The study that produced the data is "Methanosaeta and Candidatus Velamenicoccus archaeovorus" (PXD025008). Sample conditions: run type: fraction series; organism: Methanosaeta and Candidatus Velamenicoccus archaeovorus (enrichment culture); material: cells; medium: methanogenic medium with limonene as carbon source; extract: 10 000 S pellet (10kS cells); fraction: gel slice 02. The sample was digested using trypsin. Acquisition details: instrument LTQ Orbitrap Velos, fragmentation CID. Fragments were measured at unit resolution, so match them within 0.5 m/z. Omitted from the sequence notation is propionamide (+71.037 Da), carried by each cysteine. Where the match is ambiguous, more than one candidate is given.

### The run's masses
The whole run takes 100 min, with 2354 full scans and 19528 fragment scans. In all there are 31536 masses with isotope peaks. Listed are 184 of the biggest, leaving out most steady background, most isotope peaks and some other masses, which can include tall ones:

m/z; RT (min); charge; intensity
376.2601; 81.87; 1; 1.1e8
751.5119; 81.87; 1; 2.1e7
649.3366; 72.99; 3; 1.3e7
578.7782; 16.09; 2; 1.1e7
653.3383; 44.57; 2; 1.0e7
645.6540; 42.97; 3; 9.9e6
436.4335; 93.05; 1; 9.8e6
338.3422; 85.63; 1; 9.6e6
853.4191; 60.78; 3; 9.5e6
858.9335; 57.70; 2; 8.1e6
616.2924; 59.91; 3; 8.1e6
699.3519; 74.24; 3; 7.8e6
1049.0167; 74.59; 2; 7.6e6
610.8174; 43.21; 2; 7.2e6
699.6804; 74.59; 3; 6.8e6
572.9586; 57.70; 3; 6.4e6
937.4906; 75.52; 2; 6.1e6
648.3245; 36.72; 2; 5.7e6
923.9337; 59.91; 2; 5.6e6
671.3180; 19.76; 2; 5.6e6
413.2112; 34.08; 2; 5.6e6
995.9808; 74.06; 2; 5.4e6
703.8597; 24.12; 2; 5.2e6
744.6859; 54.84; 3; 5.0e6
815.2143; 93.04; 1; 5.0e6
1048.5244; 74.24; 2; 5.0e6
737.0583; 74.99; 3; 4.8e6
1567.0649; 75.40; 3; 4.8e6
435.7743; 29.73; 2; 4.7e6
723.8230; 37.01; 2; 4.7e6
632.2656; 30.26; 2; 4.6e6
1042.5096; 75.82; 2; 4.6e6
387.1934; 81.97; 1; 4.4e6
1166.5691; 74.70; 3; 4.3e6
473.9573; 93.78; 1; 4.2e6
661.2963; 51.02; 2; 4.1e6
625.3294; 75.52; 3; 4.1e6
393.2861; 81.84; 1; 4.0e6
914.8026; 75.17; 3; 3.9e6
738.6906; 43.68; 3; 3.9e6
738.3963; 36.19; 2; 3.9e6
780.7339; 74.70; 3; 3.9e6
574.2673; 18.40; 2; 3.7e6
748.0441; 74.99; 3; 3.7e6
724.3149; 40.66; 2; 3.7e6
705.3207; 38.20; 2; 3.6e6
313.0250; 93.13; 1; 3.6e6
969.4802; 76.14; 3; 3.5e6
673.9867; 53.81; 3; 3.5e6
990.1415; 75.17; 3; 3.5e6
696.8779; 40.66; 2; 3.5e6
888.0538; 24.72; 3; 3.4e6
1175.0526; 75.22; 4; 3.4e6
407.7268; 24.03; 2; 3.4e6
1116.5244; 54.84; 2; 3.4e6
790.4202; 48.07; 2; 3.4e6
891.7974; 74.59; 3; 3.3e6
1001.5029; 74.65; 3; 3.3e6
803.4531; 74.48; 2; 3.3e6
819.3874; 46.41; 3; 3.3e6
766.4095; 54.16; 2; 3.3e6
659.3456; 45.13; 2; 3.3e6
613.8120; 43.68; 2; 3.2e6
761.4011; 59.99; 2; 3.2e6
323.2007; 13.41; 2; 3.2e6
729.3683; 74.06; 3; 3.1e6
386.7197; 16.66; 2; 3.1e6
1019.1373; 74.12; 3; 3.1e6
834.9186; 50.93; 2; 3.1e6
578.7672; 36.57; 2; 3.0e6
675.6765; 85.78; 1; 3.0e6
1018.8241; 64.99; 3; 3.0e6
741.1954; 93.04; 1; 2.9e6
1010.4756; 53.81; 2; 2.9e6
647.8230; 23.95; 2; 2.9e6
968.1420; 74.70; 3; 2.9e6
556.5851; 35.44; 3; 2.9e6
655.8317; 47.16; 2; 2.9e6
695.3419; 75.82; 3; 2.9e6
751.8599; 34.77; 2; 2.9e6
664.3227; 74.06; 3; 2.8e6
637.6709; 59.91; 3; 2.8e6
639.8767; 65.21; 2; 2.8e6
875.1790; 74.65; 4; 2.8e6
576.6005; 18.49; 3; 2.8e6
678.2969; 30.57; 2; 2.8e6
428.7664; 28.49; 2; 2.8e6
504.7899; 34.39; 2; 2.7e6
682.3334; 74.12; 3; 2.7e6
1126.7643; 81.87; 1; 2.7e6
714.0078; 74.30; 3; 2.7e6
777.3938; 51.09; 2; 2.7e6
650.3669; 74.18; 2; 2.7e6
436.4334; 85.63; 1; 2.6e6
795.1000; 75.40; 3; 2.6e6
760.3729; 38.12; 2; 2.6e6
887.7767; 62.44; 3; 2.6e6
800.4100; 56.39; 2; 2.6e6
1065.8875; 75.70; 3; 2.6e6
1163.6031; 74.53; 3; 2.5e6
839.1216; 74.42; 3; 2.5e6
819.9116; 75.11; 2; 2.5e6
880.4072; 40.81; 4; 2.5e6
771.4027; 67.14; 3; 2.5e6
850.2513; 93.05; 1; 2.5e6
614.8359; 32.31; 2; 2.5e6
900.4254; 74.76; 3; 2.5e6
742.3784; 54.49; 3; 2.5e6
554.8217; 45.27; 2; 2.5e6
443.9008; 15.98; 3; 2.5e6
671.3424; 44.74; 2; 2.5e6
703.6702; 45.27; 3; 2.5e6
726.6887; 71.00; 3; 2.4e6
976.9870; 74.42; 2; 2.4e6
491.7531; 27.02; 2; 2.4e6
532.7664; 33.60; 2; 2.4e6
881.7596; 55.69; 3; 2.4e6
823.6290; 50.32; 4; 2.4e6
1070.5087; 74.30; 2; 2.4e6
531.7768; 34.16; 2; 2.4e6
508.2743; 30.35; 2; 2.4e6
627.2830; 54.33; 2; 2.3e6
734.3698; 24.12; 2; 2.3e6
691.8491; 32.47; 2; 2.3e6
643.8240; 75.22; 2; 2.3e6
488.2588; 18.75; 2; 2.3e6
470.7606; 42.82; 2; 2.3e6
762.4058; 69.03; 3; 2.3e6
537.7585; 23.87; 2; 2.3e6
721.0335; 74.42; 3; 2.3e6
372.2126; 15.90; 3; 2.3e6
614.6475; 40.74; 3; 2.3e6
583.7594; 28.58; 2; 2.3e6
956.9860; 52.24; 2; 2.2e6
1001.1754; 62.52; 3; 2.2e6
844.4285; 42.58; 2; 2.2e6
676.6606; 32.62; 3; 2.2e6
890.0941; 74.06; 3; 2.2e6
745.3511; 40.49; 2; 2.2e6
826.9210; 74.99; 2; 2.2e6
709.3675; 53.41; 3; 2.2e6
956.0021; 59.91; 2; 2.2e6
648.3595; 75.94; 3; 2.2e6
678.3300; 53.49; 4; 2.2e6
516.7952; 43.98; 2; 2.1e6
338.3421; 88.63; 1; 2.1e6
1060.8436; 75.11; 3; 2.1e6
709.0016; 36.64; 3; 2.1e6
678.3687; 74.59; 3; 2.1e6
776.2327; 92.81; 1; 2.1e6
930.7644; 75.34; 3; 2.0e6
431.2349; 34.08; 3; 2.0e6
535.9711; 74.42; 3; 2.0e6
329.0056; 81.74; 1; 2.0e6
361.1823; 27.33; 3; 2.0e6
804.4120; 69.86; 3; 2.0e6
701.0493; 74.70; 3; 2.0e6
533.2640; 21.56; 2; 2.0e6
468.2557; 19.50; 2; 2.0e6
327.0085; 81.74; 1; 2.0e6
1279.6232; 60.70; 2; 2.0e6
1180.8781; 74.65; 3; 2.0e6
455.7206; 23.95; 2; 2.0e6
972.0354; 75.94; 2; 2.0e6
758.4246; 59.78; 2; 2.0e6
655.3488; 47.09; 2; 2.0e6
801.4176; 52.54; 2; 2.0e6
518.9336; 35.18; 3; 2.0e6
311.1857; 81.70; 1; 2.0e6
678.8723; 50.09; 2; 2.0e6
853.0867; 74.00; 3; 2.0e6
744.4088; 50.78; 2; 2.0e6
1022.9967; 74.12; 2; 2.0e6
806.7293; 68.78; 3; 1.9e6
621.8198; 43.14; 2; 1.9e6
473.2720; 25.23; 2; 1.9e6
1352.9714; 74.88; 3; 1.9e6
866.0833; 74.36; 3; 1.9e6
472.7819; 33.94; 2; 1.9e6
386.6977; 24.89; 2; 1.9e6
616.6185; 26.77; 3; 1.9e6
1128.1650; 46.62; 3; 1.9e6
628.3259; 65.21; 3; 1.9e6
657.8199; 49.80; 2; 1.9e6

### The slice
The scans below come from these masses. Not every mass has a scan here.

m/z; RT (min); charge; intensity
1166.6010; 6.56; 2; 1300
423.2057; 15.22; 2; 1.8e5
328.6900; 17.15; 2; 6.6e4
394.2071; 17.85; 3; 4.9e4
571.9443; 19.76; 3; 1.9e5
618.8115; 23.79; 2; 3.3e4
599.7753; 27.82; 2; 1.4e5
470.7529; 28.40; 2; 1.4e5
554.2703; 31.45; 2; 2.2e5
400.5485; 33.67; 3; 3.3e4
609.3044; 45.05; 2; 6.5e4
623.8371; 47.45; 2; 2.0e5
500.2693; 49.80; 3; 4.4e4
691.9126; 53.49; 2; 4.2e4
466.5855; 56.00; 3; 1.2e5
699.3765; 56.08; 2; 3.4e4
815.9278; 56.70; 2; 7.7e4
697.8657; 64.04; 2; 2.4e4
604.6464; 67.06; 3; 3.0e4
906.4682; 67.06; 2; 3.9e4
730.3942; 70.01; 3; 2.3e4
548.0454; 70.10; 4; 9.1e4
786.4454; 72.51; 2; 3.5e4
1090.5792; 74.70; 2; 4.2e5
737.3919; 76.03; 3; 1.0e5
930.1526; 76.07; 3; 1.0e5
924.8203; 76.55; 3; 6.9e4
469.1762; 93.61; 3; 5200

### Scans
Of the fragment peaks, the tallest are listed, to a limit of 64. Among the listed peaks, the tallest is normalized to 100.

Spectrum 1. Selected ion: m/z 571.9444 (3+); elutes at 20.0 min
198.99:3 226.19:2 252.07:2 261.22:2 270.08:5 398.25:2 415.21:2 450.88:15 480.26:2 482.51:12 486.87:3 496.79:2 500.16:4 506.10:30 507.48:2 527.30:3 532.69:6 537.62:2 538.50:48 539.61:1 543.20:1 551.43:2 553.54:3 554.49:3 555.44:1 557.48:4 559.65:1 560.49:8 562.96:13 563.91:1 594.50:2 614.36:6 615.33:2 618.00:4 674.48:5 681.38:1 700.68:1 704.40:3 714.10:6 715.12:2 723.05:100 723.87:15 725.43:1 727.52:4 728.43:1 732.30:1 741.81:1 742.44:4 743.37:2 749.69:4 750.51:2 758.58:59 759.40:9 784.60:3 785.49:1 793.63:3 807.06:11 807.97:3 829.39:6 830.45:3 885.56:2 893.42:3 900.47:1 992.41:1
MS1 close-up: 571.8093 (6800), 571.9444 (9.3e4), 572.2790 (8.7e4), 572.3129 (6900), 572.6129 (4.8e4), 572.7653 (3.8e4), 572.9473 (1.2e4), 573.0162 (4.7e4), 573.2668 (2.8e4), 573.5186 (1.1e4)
Leading candidate: TPAPINQYSQSEHNK
Conf.: firm
Fragment annotation: 527.30 y4, 614.36 y5, 742.44 y6, 829.39 y7, 496.79 y8++, 560.49 y9++, 618.00 y10++, 674.48 y11++, 723.05 y12++, 482.51 y12+++, 758.58 y13++, 506.10 y13+++, 807.06 y14++, 538.50 y14+++, 198.99 b2, 270.08 b3, 885.56 b8, 486.87 b9++, 727.52 b13++, 784.60 b14++, 704.40 b7-H2O, 615.33 y5 M+1, 743.37 y6 M+1, 830.45 y7 M+1

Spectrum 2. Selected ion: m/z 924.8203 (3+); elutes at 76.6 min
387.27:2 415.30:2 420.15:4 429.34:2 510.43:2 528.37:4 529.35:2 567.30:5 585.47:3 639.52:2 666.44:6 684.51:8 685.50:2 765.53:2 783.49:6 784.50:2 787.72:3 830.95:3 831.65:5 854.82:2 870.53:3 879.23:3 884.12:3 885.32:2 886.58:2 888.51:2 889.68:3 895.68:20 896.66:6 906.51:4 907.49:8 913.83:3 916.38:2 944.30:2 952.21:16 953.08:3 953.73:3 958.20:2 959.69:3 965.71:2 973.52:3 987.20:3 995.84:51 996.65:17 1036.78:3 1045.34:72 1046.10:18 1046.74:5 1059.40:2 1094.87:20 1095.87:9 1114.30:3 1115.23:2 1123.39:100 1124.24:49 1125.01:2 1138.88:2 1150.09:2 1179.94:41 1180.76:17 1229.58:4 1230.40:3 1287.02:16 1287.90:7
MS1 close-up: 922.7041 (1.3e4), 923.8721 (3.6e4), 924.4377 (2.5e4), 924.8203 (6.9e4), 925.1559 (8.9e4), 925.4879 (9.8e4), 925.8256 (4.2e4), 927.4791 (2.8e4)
Leading candidate: VTDVLGVVSLESEIMEVFEGHTLIR
Conf.: firm
Fragment annotation: 830.95 y14++, 895.68 y15++, 952.21 y16++, 995.84 y17++, 1045.34 y18++, 1094.87 y19++, 1123.39 y20++, 1179.94 y21++, 1287.02 y23++, 415.30 b4, 528.37 b5, 585.47 b6, 684.51 b7, 783.49 b8, 870.53 b9, 567.30 b6-H2O, 765.53 b8-H2O, 685.50 b7 M+1, 784.50 b8 M+1

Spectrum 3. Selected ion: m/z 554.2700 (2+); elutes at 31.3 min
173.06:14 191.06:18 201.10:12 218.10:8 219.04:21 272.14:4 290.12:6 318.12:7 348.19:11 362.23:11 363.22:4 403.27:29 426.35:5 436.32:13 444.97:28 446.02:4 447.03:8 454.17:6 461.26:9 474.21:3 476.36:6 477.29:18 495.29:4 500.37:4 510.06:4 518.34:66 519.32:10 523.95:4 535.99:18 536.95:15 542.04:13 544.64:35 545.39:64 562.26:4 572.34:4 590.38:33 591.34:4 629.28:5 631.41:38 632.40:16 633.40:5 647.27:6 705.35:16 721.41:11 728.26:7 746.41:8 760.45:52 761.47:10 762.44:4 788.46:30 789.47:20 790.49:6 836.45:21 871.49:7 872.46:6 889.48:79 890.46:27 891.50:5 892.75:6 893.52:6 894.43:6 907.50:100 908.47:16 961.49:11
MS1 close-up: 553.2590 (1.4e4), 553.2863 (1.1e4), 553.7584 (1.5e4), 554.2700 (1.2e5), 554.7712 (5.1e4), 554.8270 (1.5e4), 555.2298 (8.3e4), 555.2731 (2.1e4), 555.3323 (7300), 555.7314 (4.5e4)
Leading candidate: AFEELDGQAK
Conf.: firm
Fragment annotation: 218.10 y2, 403.27 y4, 518.34 y5, 631.41 y6, 760.45 y7, 889.48 y8, 219.04 b2, 348.19 b3, 477.29 b4, 590.38 b5, 705.35 b6, 762.44 b7, 890.46 b8, 961.49 b9, 500.37 y5-H2O, 871.49 y8-H2O, 436.32 y8-H2O++, 572.34 b5-H2O, 191.06 a2, 201.10 b2-H2O or y2-NH3, 545.39 precursor-H2O++, 519.32 y5 M+1, 591.34 b5 M+1, 632.40 y6 M+1, 761.47 y7 M+1, 891.50 b8 M+1

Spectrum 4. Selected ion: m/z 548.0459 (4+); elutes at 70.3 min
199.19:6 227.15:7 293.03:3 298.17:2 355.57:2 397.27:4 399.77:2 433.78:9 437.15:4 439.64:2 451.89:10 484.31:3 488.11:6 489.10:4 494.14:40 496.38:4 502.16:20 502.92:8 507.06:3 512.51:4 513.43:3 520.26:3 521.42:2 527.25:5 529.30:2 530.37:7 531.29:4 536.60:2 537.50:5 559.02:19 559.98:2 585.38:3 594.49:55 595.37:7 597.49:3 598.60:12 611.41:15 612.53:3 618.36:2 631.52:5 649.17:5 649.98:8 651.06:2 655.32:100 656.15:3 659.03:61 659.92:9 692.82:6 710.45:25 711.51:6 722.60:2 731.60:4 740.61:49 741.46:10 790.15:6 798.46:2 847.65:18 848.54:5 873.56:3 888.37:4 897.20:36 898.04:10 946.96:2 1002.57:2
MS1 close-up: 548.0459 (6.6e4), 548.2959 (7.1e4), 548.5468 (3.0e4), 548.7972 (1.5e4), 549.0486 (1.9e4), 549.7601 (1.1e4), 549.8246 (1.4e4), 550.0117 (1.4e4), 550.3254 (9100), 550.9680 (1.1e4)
Leading candidate: IIAVVDVYEALTSDRPYHK
Conf.: firm
Fragment annotation: 451.89 y7++, 559.02 y9++, 594.49 y10++, 659.03 y11++, 740.61 y12++, 494.14 y12+++, 790.15 y13++, 847.65 y14++, 897.20 y15++, 598.60 y15+++, 655.32 y17+++, 227.15 b2, 298.17 b3, 397.27 b4, 496.38 b5, 611.41 b6, 710.45 b7, 873.56 b8, 1002.57 b9, 537.50 b10++, 649.98 y11-H2O++, 433.78 y11-H2O+++, 502.16 b9++ or y8++, 612.53 b6 M+1, 711.51 b7 M+1

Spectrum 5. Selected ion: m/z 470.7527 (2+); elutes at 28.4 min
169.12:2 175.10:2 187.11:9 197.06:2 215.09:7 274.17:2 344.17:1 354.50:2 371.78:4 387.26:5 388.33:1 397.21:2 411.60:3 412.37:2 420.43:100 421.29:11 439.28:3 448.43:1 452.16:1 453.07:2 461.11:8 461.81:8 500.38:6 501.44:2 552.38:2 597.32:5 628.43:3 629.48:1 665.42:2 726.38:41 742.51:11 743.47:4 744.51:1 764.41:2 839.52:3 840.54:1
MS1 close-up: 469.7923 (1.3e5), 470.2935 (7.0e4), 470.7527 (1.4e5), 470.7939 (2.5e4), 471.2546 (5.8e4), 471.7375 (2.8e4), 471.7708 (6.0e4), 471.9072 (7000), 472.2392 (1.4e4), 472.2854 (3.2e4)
Leading candidate: TLESISYK
Conf.: tentative
Fragment annotation: 397.21 y3, 597.32 y5, 726.38 y6, 839.52 y7, 420.43 y7++, 215.09 b2, 187.11 a2, 461.81 precursor-H2O++, 840.54 y7 M+1

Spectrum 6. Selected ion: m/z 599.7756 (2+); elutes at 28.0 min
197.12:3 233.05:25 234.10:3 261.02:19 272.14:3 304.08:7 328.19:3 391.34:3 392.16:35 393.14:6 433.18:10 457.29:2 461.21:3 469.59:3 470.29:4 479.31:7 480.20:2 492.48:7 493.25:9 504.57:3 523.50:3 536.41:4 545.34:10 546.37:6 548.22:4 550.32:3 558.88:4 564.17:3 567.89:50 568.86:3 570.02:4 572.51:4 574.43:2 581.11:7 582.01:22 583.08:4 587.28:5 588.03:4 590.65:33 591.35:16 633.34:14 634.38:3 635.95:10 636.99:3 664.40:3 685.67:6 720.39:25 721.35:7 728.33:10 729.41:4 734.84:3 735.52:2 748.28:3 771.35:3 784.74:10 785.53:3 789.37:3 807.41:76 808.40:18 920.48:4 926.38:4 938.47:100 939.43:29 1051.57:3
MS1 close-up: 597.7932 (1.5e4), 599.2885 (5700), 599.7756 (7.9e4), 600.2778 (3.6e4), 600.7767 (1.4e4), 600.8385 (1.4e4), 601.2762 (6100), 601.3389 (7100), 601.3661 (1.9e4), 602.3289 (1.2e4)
Leading candidate: M[+15.9949]IMSSSLEER
Conf.: firm
Fragment annotation: 304.08 y2, 433.18 y3, 633.34 y5, 720.39 y6, 807.41 y7, 938.47 y8, 1051.57 y9, 261.02 b2, 392.16 b3, 479.31 b4, 789.37 y7-H2O, 920.48 y8-H2O, 461.21 b4-H2O, 548.22 b5-H2O, 748.28 b7-H2O, 233.05 a2, 590.65 precursor-H2O++, 393.14 b3 M+1, 480.20 b4 M+1, 634.38 y5 M+1, 721.35 y6 M+1, 808.40 y7 M+1, 939.43 y8 M+1

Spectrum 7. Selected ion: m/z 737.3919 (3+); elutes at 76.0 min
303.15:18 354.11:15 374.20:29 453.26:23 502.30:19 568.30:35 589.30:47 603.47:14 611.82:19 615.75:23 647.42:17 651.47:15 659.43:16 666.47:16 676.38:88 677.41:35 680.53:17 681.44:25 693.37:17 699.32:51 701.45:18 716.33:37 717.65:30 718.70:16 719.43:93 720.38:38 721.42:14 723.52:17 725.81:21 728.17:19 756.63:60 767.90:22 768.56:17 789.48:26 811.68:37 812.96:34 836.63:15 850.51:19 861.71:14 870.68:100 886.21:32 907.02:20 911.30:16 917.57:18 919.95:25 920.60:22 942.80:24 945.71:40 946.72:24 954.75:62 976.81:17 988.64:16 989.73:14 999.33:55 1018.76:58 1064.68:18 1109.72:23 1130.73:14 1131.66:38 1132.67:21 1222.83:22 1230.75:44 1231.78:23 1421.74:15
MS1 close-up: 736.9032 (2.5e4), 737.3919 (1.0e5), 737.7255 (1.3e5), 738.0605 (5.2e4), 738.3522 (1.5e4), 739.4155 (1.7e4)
Leading candidate: EELVDLPAELIAQISSQAQR
Conf.: firm
Fragment annotation: 303.15 y2, 374.20 y3, 502.30 y4, 589.30 y5, 676.38 y6, 789.48 y7, 917.57 y8, 988.64 y9, 756.63 y14++, 812.96 y15++, 870.68 y16++, 919.95 y17++, 976.81 y18++, 699.32 b6, 1109.72 b10, 611.82 b11++, 647.42 b12++, 1421.74 b13, 767.90 b14++, 811.68 b15++, 954.75 b18++, 1018.76 b19++, 354.11 b3-H2O, 453.26 b4-H2O, 568.30 b5-H2O, 681.44 b6-H2O, 945.71 b18-H2O++, 677.41 y6 M+1

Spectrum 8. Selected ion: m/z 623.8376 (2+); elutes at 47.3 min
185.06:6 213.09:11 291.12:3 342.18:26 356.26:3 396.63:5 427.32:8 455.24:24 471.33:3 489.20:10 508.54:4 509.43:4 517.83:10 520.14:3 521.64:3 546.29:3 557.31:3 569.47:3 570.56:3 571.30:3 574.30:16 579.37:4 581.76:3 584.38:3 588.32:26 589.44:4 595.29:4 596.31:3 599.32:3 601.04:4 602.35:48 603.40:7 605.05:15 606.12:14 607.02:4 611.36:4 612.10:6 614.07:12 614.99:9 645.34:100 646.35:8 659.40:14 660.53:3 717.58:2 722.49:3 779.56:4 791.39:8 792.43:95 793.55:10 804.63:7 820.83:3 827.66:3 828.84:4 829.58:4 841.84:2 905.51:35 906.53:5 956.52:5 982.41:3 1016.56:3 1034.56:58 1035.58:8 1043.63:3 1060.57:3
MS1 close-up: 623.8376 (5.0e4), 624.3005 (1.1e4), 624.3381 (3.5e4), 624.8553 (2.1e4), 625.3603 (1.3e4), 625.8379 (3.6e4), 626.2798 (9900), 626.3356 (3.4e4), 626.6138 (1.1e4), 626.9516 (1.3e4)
Leading candidate: VIEIFGPEASGK
Conf.: firm
Fragment annotation: 291.12 y3, 588.32 y6, 645.34 y7, 792.43 y8, 905.51 y9, 1034.56 y10, 517.83 y10++, 213.09 b2, 342.18 b3, 455.24 b4, 602.35 b5, 659.40 b6, 956.52 b9, 1043.63 b10, 571.30 y6-NH3, 1016.56 y10-H2O, 584.38 b5-H2O, 427.32 a4, 574.30 y11++ or a5, 589.44 y6 M+1, 603.40 b5 M+1, 646.35 y7 M+1, 660.53 b6 M+1, 793.55 y8 M+1, 906.53 y9 M+1, 1035.58 y10 M+1

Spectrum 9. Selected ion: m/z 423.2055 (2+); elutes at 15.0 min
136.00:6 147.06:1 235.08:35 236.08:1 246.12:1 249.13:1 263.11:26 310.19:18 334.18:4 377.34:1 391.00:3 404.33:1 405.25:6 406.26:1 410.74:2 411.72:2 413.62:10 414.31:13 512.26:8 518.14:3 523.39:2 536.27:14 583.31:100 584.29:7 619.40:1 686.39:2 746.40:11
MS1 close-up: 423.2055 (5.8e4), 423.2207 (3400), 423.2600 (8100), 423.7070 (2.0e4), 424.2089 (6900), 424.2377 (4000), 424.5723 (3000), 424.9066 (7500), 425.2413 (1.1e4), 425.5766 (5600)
Leading candidate: VYASDYK
Conf.: firm
Fragment annotation: 310.19 y2, 512.26 y4, 583.31 y5, 746.40 y6, 263.11 b2, 334.18 b3, 536.27 b5, 518.14 b5-H2O, 235.08 a2, 414.31 precursor-H2O++, 136.00 imm Y, 584.29 y5 M+1

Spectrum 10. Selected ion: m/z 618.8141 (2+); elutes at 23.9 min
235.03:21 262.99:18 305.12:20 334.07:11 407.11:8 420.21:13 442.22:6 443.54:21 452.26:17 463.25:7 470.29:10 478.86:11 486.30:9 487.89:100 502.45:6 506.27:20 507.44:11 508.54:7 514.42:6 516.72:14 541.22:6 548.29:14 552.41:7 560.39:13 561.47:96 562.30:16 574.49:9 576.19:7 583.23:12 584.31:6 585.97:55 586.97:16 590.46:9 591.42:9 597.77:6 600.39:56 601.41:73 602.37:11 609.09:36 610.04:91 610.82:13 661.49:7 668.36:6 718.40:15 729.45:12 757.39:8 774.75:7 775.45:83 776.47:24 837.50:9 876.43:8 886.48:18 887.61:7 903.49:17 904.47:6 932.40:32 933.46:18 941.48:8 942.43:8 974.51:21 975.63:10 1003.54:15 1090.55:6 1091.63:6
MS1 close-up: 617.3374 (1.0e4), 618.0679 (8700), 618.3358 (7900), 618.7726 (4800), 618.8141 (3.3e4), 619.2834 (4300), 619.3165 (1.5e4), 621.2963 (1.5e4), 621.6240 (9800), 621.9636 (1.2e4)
Leading candidate: DFAQGGLKDASK
Conf.: firm
Fragment annotation: 305.12 y3, 420.21 y4, 548.29 y5, 661.49 y6, 718.40 y7, 775.45 y8, 903.49 y9, 452.26 y9++, 974.51 y10, 487.89 y10++, 561.47 y11++, 262.99 b2, 334.07 b3, 576.19 b6, 932.40 b9, 1003.54 b10, 1090.55 b11, 757.39 y8-H2O, 886.48 y9-NH3, 552.41 y11-H2O++, 235.03 a2, 610.04 precursor-H2O++, 776.47 y8 M+1, 887.61 y9-NH3 M+1, 933.46 b9 M+1, 975.63 y10 M+1

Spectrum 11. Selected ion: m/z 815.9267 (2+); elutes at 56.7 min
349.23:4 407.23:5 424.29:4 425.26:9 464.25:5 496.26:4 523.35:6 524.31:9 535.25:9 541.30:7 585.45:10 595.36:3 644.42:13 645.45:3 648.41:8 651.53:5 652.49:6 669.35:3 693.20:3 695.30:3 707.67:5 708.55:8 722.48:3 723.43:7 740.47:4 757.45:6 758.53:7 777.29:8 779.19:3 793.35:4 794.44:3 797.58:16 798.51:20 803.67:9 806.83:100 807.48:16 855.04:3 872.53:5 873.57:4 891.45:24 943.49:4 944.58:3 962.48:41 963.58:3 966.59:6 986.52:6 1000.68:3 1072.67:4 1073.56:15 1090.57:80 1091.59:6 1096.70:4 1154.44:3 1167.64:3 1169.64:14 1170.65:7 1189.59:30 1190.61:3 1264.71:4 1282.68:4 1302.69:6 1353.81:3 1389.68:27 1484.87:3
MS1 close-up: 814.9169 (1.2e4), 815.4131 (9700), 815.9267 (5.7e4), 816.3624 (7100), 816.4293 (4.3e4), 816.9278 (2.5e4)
Leading candidate: QISLVQANEIADAMK
Conf.: firm
Fragment annotation: 349.23 y3, 464.25 y4, 535.25 y5, 648.41 y6, 777.29 y7, 891.45 y8, 962.48 y9, 1090.57 y10, 1189.59 y11, 595.36 y11++, 1302.69 y12, 1389.68 y13, 541.30 b5, 669.35 b6, 740.47 b7, 1096.70 b10, 1167.64 b11, 1282.68 b12, 1353.81 b13, 1073.56 y10-NH3, 424.29 b4-H2O, 425.26 b4-NH3, 523.35 b5-H2O, 524.31 b5-NH3, 651.53 b6-H2O, 722.48 b7-H2O, 723.43 b7-NH3, 966.59 b9-NH3, 1264.71 b12-H2O, 806.83 precursor-H2O++, 963.58 y9 M+1, 1091.59 y10 M+1, 1190.61 y11 M+1

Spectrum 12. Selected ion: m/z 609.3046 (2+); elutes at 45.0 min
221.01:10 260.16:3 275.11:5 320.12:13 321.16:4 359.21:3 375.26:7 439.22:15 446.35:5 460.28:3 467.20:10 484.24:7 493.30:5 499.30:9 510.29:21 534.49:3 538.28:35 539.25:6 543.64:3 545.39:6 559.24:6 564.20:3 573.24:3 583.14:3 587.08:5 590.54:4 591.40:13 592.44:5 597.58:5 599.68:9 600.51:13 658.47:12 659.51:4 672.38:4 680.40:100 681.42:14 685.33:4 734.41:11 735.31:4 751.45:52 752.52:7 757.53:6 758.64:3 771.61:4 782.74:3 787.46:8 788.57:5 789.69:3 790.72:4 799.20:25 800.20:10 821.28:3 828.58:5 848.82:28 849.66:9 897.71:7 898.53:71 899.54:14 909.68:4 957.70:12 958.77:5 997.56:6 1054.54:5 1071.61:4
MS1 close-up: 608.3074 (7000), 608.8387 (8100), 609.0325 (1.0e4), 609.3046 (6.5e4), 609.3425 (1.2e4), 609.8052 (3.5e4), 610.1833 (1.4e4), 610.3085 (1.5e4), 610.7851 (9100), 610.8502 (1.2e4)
Leading candidate: YGVFAPVYCK
Conf.: firm
Fragment annotation: 321.16 y2, 484.24 y3, 680.40 y5, 751.45 y6, 898.53 y7, 997.56 y8, 499.30 y8++, 1054.54 y9, 221.01 b2, 320.12 b3, 467.20 b4, 538.28 b5, 734.41 b7, 1071.61 b9, 439.22 a4, 510.29 a5, 600.51 precursor-H2O++, 539.25 b5 M+1, 681.42 y5 M+1, 735.31 b7 M+1, 752.52 y6 M+1, 899.54 y7 M+1

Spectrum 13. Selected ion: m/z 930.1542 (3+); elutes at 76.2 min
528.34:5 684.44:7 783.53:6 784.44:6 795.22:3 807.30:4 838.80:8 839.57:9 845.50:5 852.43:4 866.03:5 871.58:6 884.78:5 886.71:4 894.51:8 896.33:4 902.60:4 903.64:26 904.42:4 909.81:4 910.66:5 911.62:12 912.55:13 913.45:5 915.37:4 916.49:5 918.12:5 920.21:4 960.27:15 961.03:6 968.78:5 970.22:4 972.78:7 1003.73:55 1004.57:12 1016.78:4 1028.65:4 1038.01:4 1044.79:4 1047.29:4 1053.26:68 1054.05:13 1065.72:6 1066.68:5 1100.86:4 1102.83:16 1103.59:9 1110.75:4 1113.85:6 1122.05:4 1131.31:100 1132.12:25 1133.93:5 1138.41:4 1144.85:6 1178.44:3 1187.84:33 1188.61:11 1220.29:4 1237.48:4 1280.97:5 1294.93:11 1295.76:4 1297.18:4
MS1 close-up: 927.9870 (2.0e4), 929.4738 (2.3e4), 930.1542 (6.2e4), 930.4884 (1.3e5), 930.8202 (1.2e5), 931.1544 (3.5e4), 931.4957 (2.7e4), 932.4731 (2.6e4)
Compared with scan 2, this peptide measures about 16.00 Da heavier. The peaks in common include scan 2's b5, b7 and b8. Moved by the same mass, divided by the ion's charge: that scan's y14++ to 838.80, y15++ to 903.64, y16++ to 960.27, y17++ to 1003.73, y18++ to 1053.26.
Leading candidate: VTDVLGVVSLESEIM[+15.9949]EVFEGHTLIR
Conf.: firm
Fragment annotation: 838.80 y14++, 903.64 y15++, 960.27 y16++, 1003.73 y17++, 1053.26 y18++, 1102.83 y19++, 1131.31 y20++, 1187.84 y21++, 1294.93 y23++, 528.34 b5, 684.44 b7, 783.53 b8

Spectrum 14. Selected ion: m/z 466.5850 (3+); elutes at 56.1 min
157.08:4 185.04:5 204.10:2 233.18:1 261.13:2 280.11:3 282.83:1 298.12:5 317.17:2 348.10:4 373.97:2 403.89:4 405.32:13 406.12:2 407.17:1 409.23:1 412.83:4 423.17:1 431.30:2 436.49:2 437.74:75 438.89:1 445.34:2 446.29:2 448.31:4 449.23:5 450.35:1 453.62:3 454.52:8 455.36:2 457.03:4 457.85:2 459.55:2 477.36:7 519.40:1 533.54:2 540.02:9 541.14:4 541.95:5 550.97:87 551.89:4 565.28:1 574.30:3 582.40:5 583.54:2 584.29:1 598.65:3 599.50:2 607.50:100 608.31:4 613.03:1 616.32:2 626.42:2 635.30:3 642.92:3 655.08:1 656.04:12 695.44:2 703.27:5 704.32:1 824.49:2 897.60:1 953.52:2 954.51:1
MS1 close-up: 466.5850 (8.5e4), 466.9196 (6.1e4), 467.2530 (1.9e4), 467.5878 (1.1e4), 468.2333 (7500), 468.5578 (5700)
Leading candidate: SPIFEELQHLGK
Conf.: firm
Fragment annotation: 317.17 y3, 582.40 y5, 695.44 y6, 348.10 y6++, 824.49 y7, 412.83 y7++, 477.36 y8++, 550.97 y9++, 607.50 y10++, 405.32 y10+++, 656.04 y11++, 437.74 y11+++, 185.04 b2, 298.12 b3, 445.34 b4, 574.30 b5, 703.27 b6, 280.11 b3-H2O, 157.08 a2, 583.54 y5 M+1, 704.32 b6 M+1

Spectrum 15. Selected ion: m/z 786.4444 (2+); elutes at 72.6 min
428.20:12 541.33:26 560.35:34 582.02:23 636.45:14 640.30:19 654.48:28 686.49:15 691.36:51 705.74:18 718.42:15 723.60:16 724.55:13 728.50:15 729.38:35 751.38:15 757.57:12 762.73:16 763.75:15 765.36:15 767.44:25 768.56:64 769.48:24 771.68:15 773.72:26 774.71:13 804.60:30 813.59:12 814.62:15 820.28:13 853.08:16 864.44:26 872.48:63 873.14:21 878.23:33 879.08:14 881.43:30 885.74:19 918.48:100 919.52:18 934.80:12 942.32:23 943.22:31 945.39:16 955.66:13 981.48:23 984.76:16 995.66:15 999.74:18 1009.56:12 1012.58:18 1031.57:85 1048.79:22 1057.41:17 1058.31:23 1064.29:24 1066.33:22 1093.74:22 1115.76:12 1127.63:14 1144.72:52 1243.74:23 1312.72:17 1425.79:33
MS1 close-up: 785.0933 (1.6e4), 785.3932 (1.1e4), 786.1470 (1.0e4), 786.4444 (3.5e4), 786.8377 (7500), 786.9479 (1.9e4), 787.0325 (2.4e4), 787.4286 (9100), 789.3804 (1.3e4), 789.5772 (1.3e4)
Leading candidate: LSQVLLNLMDNAIK
Conf.: firm
Fragment annotation: 560.35 y5, 691.36 y6, 918.48 y8, 1031.57 y9, 1144.72 y10, 1243.74 y11, 686.49 y12++, 428.20 b4, 541.33 b5, 654.48 b6, 768.56 b7, 881.43 b8, 1012.58 b9, 1127.63 b10, 1312.72 b12, 1425.79 b13, 636.45 b6-H2O, 751.38 b7-NH3, 995.66 b9-NH3, 769.48 b7 M+1, 919.52 y8 M+1

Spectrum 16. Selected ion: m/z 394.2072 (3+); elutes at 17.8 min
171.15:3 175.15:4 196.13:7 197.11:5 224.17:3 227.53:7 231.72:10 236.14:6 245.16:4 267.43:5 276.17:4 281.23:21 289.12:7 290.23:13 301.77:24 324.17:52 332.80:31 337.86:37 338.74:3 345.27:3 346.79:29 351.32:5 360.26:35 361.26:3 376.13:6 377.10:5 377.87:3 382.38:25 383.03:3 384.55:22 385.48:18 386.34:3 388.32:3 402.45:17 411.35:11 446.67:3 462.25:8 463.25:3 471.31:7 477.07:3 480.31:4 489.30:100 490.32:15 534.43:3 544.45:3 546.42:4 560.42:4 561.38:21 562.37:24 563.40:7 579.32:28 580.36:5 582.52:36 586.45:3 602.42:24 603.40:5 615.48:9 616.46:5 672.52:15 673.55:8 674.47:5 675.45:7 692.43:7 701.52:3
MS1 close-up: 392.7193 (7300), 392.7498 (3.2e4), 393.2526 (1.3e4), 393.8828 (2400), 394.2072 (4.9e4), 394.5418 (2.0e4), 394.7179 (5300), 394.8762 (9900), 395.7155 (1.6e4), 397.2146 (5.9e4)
Leading candidate: QVHDVIEANR
Conf.: firm
Fragment annotation: 175.15 y1, 289.12 y2, 360.26 y3, 489.30 y4, 602.42 y5, 301.77 y5++, 701.52 y6, 480.31 b4, 579.32 b5, 290.23 b5++, 692.43 b6, 346.79 b6++, 411.35 b7++, 471.31 y4-H2O, 462.25 b4-H2O, 561.38 b5-H2O, 281.23 b5-H2O++, 337.86 b6-H2O++, 402.45 b7-H2O++, 361.26 y3 M+1, 490.32 y4 M+1, 580.36 b5 M+1, 603.40 y5 M+1

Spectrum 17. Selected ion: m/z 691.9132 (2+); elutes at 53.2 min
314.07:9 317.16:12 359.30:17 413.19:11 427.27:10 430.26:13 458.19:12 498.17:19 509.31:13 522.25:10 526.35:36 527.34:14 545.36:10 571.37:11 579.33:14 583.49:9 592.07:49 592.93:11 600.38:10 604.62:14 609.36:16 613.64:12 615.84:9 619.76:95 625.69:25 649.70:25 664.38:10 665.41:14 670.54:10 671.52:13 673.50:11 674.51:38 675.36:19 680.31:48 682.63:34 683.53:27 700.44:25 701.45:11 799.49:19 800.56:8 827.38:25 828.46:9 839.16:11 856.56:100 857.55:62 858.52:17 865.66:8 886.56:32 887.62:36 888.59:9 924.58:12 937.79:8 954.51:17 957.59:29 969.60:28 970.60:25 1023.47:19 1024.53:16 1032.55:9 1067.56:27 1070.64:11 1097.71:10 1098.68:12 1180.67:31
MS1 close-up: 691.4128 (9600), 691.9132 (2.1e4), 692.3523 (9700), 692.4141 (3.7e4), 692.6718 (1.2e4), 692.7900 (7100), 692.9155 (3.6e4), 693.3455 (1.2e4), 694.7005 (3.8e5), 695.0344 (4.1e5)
Leading candidate: VGQQIGVELVALR via the M+1 peak
Conf.: firm
Fragment annotation: 359.30 y3, 458.19 y4, 571.37 y5, 700.44 y6, 799.49 y7, 856.56 y8, 969.60 y9, 1097.71 y10, 413.19 b4, 526.35 b5, 924.58 b9, 509.31 b5-NH3, 664.38 b7-H2O, 665.41 b7-NH3, 682.63 precursor-H2O++, 527.34 b5 M+1, 701.45 y6 M+1, 800.56 y7 M+1, 857.55 y8 M+1

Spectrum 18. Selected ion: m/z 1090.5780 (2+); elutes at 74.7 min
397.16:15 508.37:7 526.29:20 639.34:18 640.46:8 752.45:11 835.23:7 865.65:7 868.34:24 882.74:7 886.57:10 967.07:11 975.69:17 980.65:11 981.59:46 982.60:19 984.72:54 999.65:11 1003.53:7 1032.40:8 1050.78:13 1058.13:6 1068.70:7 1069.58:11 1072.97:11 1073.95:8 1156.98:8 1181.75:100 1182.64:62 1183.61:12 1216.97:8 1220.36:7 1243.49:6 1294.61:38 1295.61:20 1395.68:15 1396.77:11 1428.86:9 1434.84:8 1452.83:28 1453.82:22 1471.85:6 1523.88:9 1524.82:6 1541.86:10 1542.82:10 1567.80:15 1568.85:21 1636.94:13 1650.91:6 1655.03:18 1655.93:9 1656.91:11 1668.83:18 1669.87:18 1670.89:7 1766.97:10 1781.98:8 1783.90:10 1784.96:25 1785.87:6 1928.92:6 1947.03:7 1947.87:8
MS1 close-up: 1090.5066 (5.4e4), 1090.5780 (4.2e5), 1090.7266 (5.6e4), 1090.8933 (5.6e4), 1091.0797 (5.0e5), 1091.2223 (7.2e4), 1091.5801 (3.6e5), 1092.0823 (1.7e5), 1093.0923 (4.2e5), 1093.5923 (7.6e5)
Leading candidate: VIWITDGTISNDLLLEYSK
Conf.: firm
Fragment annotation: 397.16 y3, 526.29 y4, 639.34 y5, 752.45 y6, 865.65 y7, 980.65 y8, 1181.75 y10, 1294.61 y11, 1395.68 y12, 1452.83 y13, 1567.80 y14, 1668.83 y15, 835.23 y15++, 1781.98 y16, 984.72 y17++, 886.57 b8, 999.65 b9, 1428.86 b13, 1541.86 b14, 1655.03 b15, 1783.90 b16, 1947.03 b17, 508.37 y4-H2O, 1434.84 y13-H2O, 1650.91 y15-H2O, 882.74 y16-H2O++, 975.69 y17-H2O++, 868.34 b8-H2O, 981.59 b9-H2O, 1068.70 b10-H2O, 1523.88 b14-H2O, 1636.94 b15-H2O, 1766.97 b16-NH3, 1928.92 b17-H2O, 640.46 y5 M+1, 982.60 b9-H2O M+1, 1182.64 y10 M+1, 1295.61 y11 M+1, 1396.77 y12 M+1, 1453.82 y13 M+1, 1542.82 b14 M+1, 1655.93 b15 M+1, 1669.87 y15 M+1, 1947.87 b17 M+1

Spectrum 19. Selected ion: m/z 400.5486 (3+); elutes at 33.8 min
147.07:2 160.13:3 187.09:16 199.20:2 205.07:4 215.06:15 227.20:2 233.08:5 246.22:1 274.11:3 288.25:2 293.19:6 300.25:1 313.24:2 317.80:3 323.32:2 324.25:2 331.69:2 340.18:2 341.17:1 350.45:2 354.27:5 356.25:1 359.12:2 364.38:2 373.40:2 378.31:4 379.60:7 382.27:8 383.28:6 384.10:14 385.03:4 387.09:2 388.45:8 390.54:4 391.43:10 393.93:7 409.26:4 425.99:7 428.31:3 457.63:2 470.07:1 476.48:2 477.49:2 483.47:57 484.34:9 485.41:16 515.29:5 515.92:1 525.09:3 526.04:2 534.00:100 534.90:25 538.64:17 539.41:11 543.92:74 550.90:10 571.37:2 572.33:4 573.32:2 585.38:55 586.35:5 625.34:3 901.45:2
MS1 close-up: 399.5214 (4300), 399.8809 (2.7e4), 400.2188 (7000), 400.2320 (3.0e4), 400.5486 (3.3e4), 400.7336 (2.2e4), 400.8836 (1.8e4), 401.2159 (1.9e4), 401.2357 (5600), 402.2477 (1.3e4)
Leading candidate: LGKEFSEYVK
Conf.: firm
Fragment annotation: 409.26 y3, 625.34 y5, 901.45 y7, 515.29 y8++, 543.92 y9++, 428.31 b4, 215.06 b4++, 331.69 b6++, 391.43 y3-H2O

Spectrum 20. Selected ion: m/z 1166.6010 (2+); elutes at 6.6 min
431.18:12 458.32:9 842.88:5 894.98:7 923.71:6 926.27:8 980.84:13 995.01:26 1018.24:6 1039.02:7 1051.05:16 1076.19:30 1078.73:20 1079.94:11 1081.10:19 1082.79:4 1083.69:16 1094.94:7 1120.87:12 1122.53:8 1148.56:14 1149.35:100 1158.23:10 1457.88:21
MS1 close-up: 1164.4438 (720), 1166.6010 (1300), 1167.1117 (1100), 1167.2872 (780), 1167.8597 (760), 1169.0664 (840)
Leading candidate: no confident match

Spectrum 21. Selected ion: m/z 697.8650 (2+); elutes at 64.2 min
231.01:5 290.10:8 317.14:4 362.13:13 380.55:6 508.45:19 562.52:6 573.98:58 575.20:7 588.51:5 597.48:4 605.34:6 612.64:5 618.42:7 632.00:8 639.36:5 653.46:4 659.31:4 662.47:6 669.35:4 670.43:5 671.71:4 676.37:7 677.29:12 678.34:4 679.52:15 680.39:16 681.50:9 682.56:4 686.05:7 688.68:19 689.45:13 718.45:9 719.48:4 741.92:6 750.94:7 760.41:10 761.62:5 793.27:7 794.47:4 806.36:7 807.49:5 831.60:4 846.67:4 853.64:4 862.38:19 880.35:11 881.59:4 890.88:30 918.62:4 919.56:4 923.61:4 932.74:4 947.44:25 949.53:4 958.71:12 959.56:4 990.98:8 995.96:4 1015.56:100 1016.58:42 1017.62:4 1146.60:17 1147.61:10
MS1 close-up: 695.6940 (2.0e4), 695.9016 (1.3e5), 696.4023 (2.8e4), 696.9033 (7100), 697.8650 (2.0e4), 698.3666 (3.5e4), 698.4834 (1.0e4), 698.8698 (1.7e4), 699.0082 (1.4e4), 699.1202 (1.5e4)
Leading candidate: FTMPSLIEESIK
Conf.: firm
Fragment annotation: 605.34 y5, 718.45 y6, 831.60 y7, 918.62 y8, 1015.56 y9, 508.45 y9++, 1146.60 y10, 573.98 y10++, 677.29 b6, 919.56 b8, 231.01 b2-H2O, 362.13 b3-H2O, 659.31 b6-H2O, 688.68 precursor-H2O++, 678.34 b6 M+1, 719.48 y6 M+1, 1016.58 y9 M+1, 1147.61 y10 M+1

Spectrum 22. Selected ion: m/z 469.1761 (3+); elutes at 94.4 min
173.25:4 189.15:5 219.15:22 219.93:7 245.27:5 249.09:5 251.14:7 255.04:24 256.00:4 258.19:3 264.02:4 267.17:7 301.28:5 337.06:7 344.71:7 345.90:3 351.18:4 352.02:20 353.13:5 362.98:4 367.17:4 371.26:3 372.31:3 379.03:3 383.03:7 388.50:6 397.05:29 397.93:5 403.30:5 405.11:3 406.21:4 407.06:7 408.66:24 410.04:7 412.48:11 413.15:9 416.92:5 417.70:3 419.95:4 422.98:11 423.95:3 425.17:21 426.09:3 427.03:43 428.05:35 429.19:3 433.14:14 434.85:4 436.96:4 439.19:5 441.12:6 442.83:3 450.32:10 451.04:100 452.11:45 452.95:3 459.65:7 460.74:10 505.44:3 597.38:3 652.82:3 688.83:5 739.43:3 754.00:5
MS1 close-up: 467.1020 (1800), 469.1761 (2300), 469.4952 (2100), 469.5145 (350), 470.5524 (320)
Leading candidate: no reliable match

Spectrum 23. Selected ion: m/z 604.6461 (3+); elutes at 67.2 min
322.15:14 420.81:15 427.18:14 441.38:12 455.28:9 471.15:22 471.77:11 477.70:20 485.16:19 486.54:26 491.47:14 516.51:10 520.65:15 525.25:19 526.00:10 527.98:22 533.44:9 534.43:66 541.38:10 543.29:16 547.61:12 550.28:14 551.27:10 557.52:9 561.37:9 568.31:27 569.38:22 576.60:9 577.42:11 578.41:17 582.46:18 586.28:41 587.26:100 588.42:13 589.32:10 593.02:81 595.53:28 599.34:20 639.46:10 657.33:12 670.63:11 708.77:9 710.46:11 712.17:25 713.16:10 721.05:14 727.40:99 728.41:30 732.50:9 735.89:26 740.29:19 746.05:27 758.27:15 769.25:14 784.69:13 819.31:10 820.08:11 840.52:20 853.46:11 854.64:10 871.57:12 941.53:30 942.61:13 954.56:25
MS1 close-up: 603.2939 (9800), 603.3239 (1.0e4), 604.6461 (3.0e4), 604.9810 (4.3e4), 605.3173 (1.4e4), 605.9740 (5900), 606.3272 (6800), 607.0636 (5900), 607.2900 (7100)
Leading candidate: ENQTLATITLQNYFR
Conf.: firm
Fragment annotation: 322.15 y2, 599.34 y4, 727.40 y5, 840.52 y6, 941.53 y7, 527.98 y8++, 578.41 y9++, 670.63 y11++, 721.05 y12++, 586.28 b5, 657.33 b6, 871.57 b8, 543.29 b10++, 746.05 b13++, 568.31 b5-H2O, 954.56 b9-H2O, 534.43 b10-H2O++, 728.41 y5 M+1, 942.61 y7 M+1

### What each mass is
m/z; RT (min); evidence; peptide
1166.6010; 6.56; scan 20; unknown
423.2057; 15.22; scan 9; VYASDYK
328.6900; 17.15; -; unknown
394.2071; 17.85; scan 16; QVHDVIEANR
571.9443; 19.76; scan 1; TPAPINQYSQSEHNK
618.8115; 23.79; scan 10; DFAQGGLKDASK
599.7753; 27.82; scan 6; M[+15.9949]IMSSSLEER
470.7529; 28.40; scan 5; TLESISYK (uncertain)
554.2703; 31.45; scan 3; AFEELDGQAK
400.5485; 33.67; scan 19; LGKEFSEYVK
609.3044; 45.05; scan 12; YGVFAPVYCK
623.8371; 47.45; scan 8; VIEIFGPEASGK
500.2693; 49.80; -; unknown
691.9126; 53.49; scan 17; VGQQIGVELVALR via the M+1 peak
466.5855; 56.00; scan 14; SPIFEELQHLGK
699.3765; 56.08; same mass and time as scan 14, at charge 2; SPIFEELQHLGK
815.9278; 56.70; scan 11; QISLVQANEIADAMK
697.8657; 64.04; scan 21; FTMPSLIEESIK
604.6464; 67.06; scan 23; ENQTLATITLQNYFR
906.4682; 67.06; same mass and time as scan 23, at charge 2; ENQTLATITLQNYFR
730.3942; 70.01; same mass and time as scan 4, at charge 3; IIAVVDVYEALTSDRPYHK
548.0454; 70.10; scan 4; IIAVVDVYEALTSDRPYHK
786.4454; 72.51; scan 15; LSQVLLNLMDNAIK
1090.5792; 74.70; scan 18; VIWITDGTISNDLLLEYSK
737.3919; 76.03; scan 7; EELVDLPAELIAQISSQAQR
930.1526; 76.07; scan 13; VTDVLGVVSLESEIM[+15.9949]EVFEGHTLIR
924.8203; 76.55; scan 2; VTDVLGVVSLESEIMEVFEGHTLIR
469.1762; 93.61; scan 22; unknown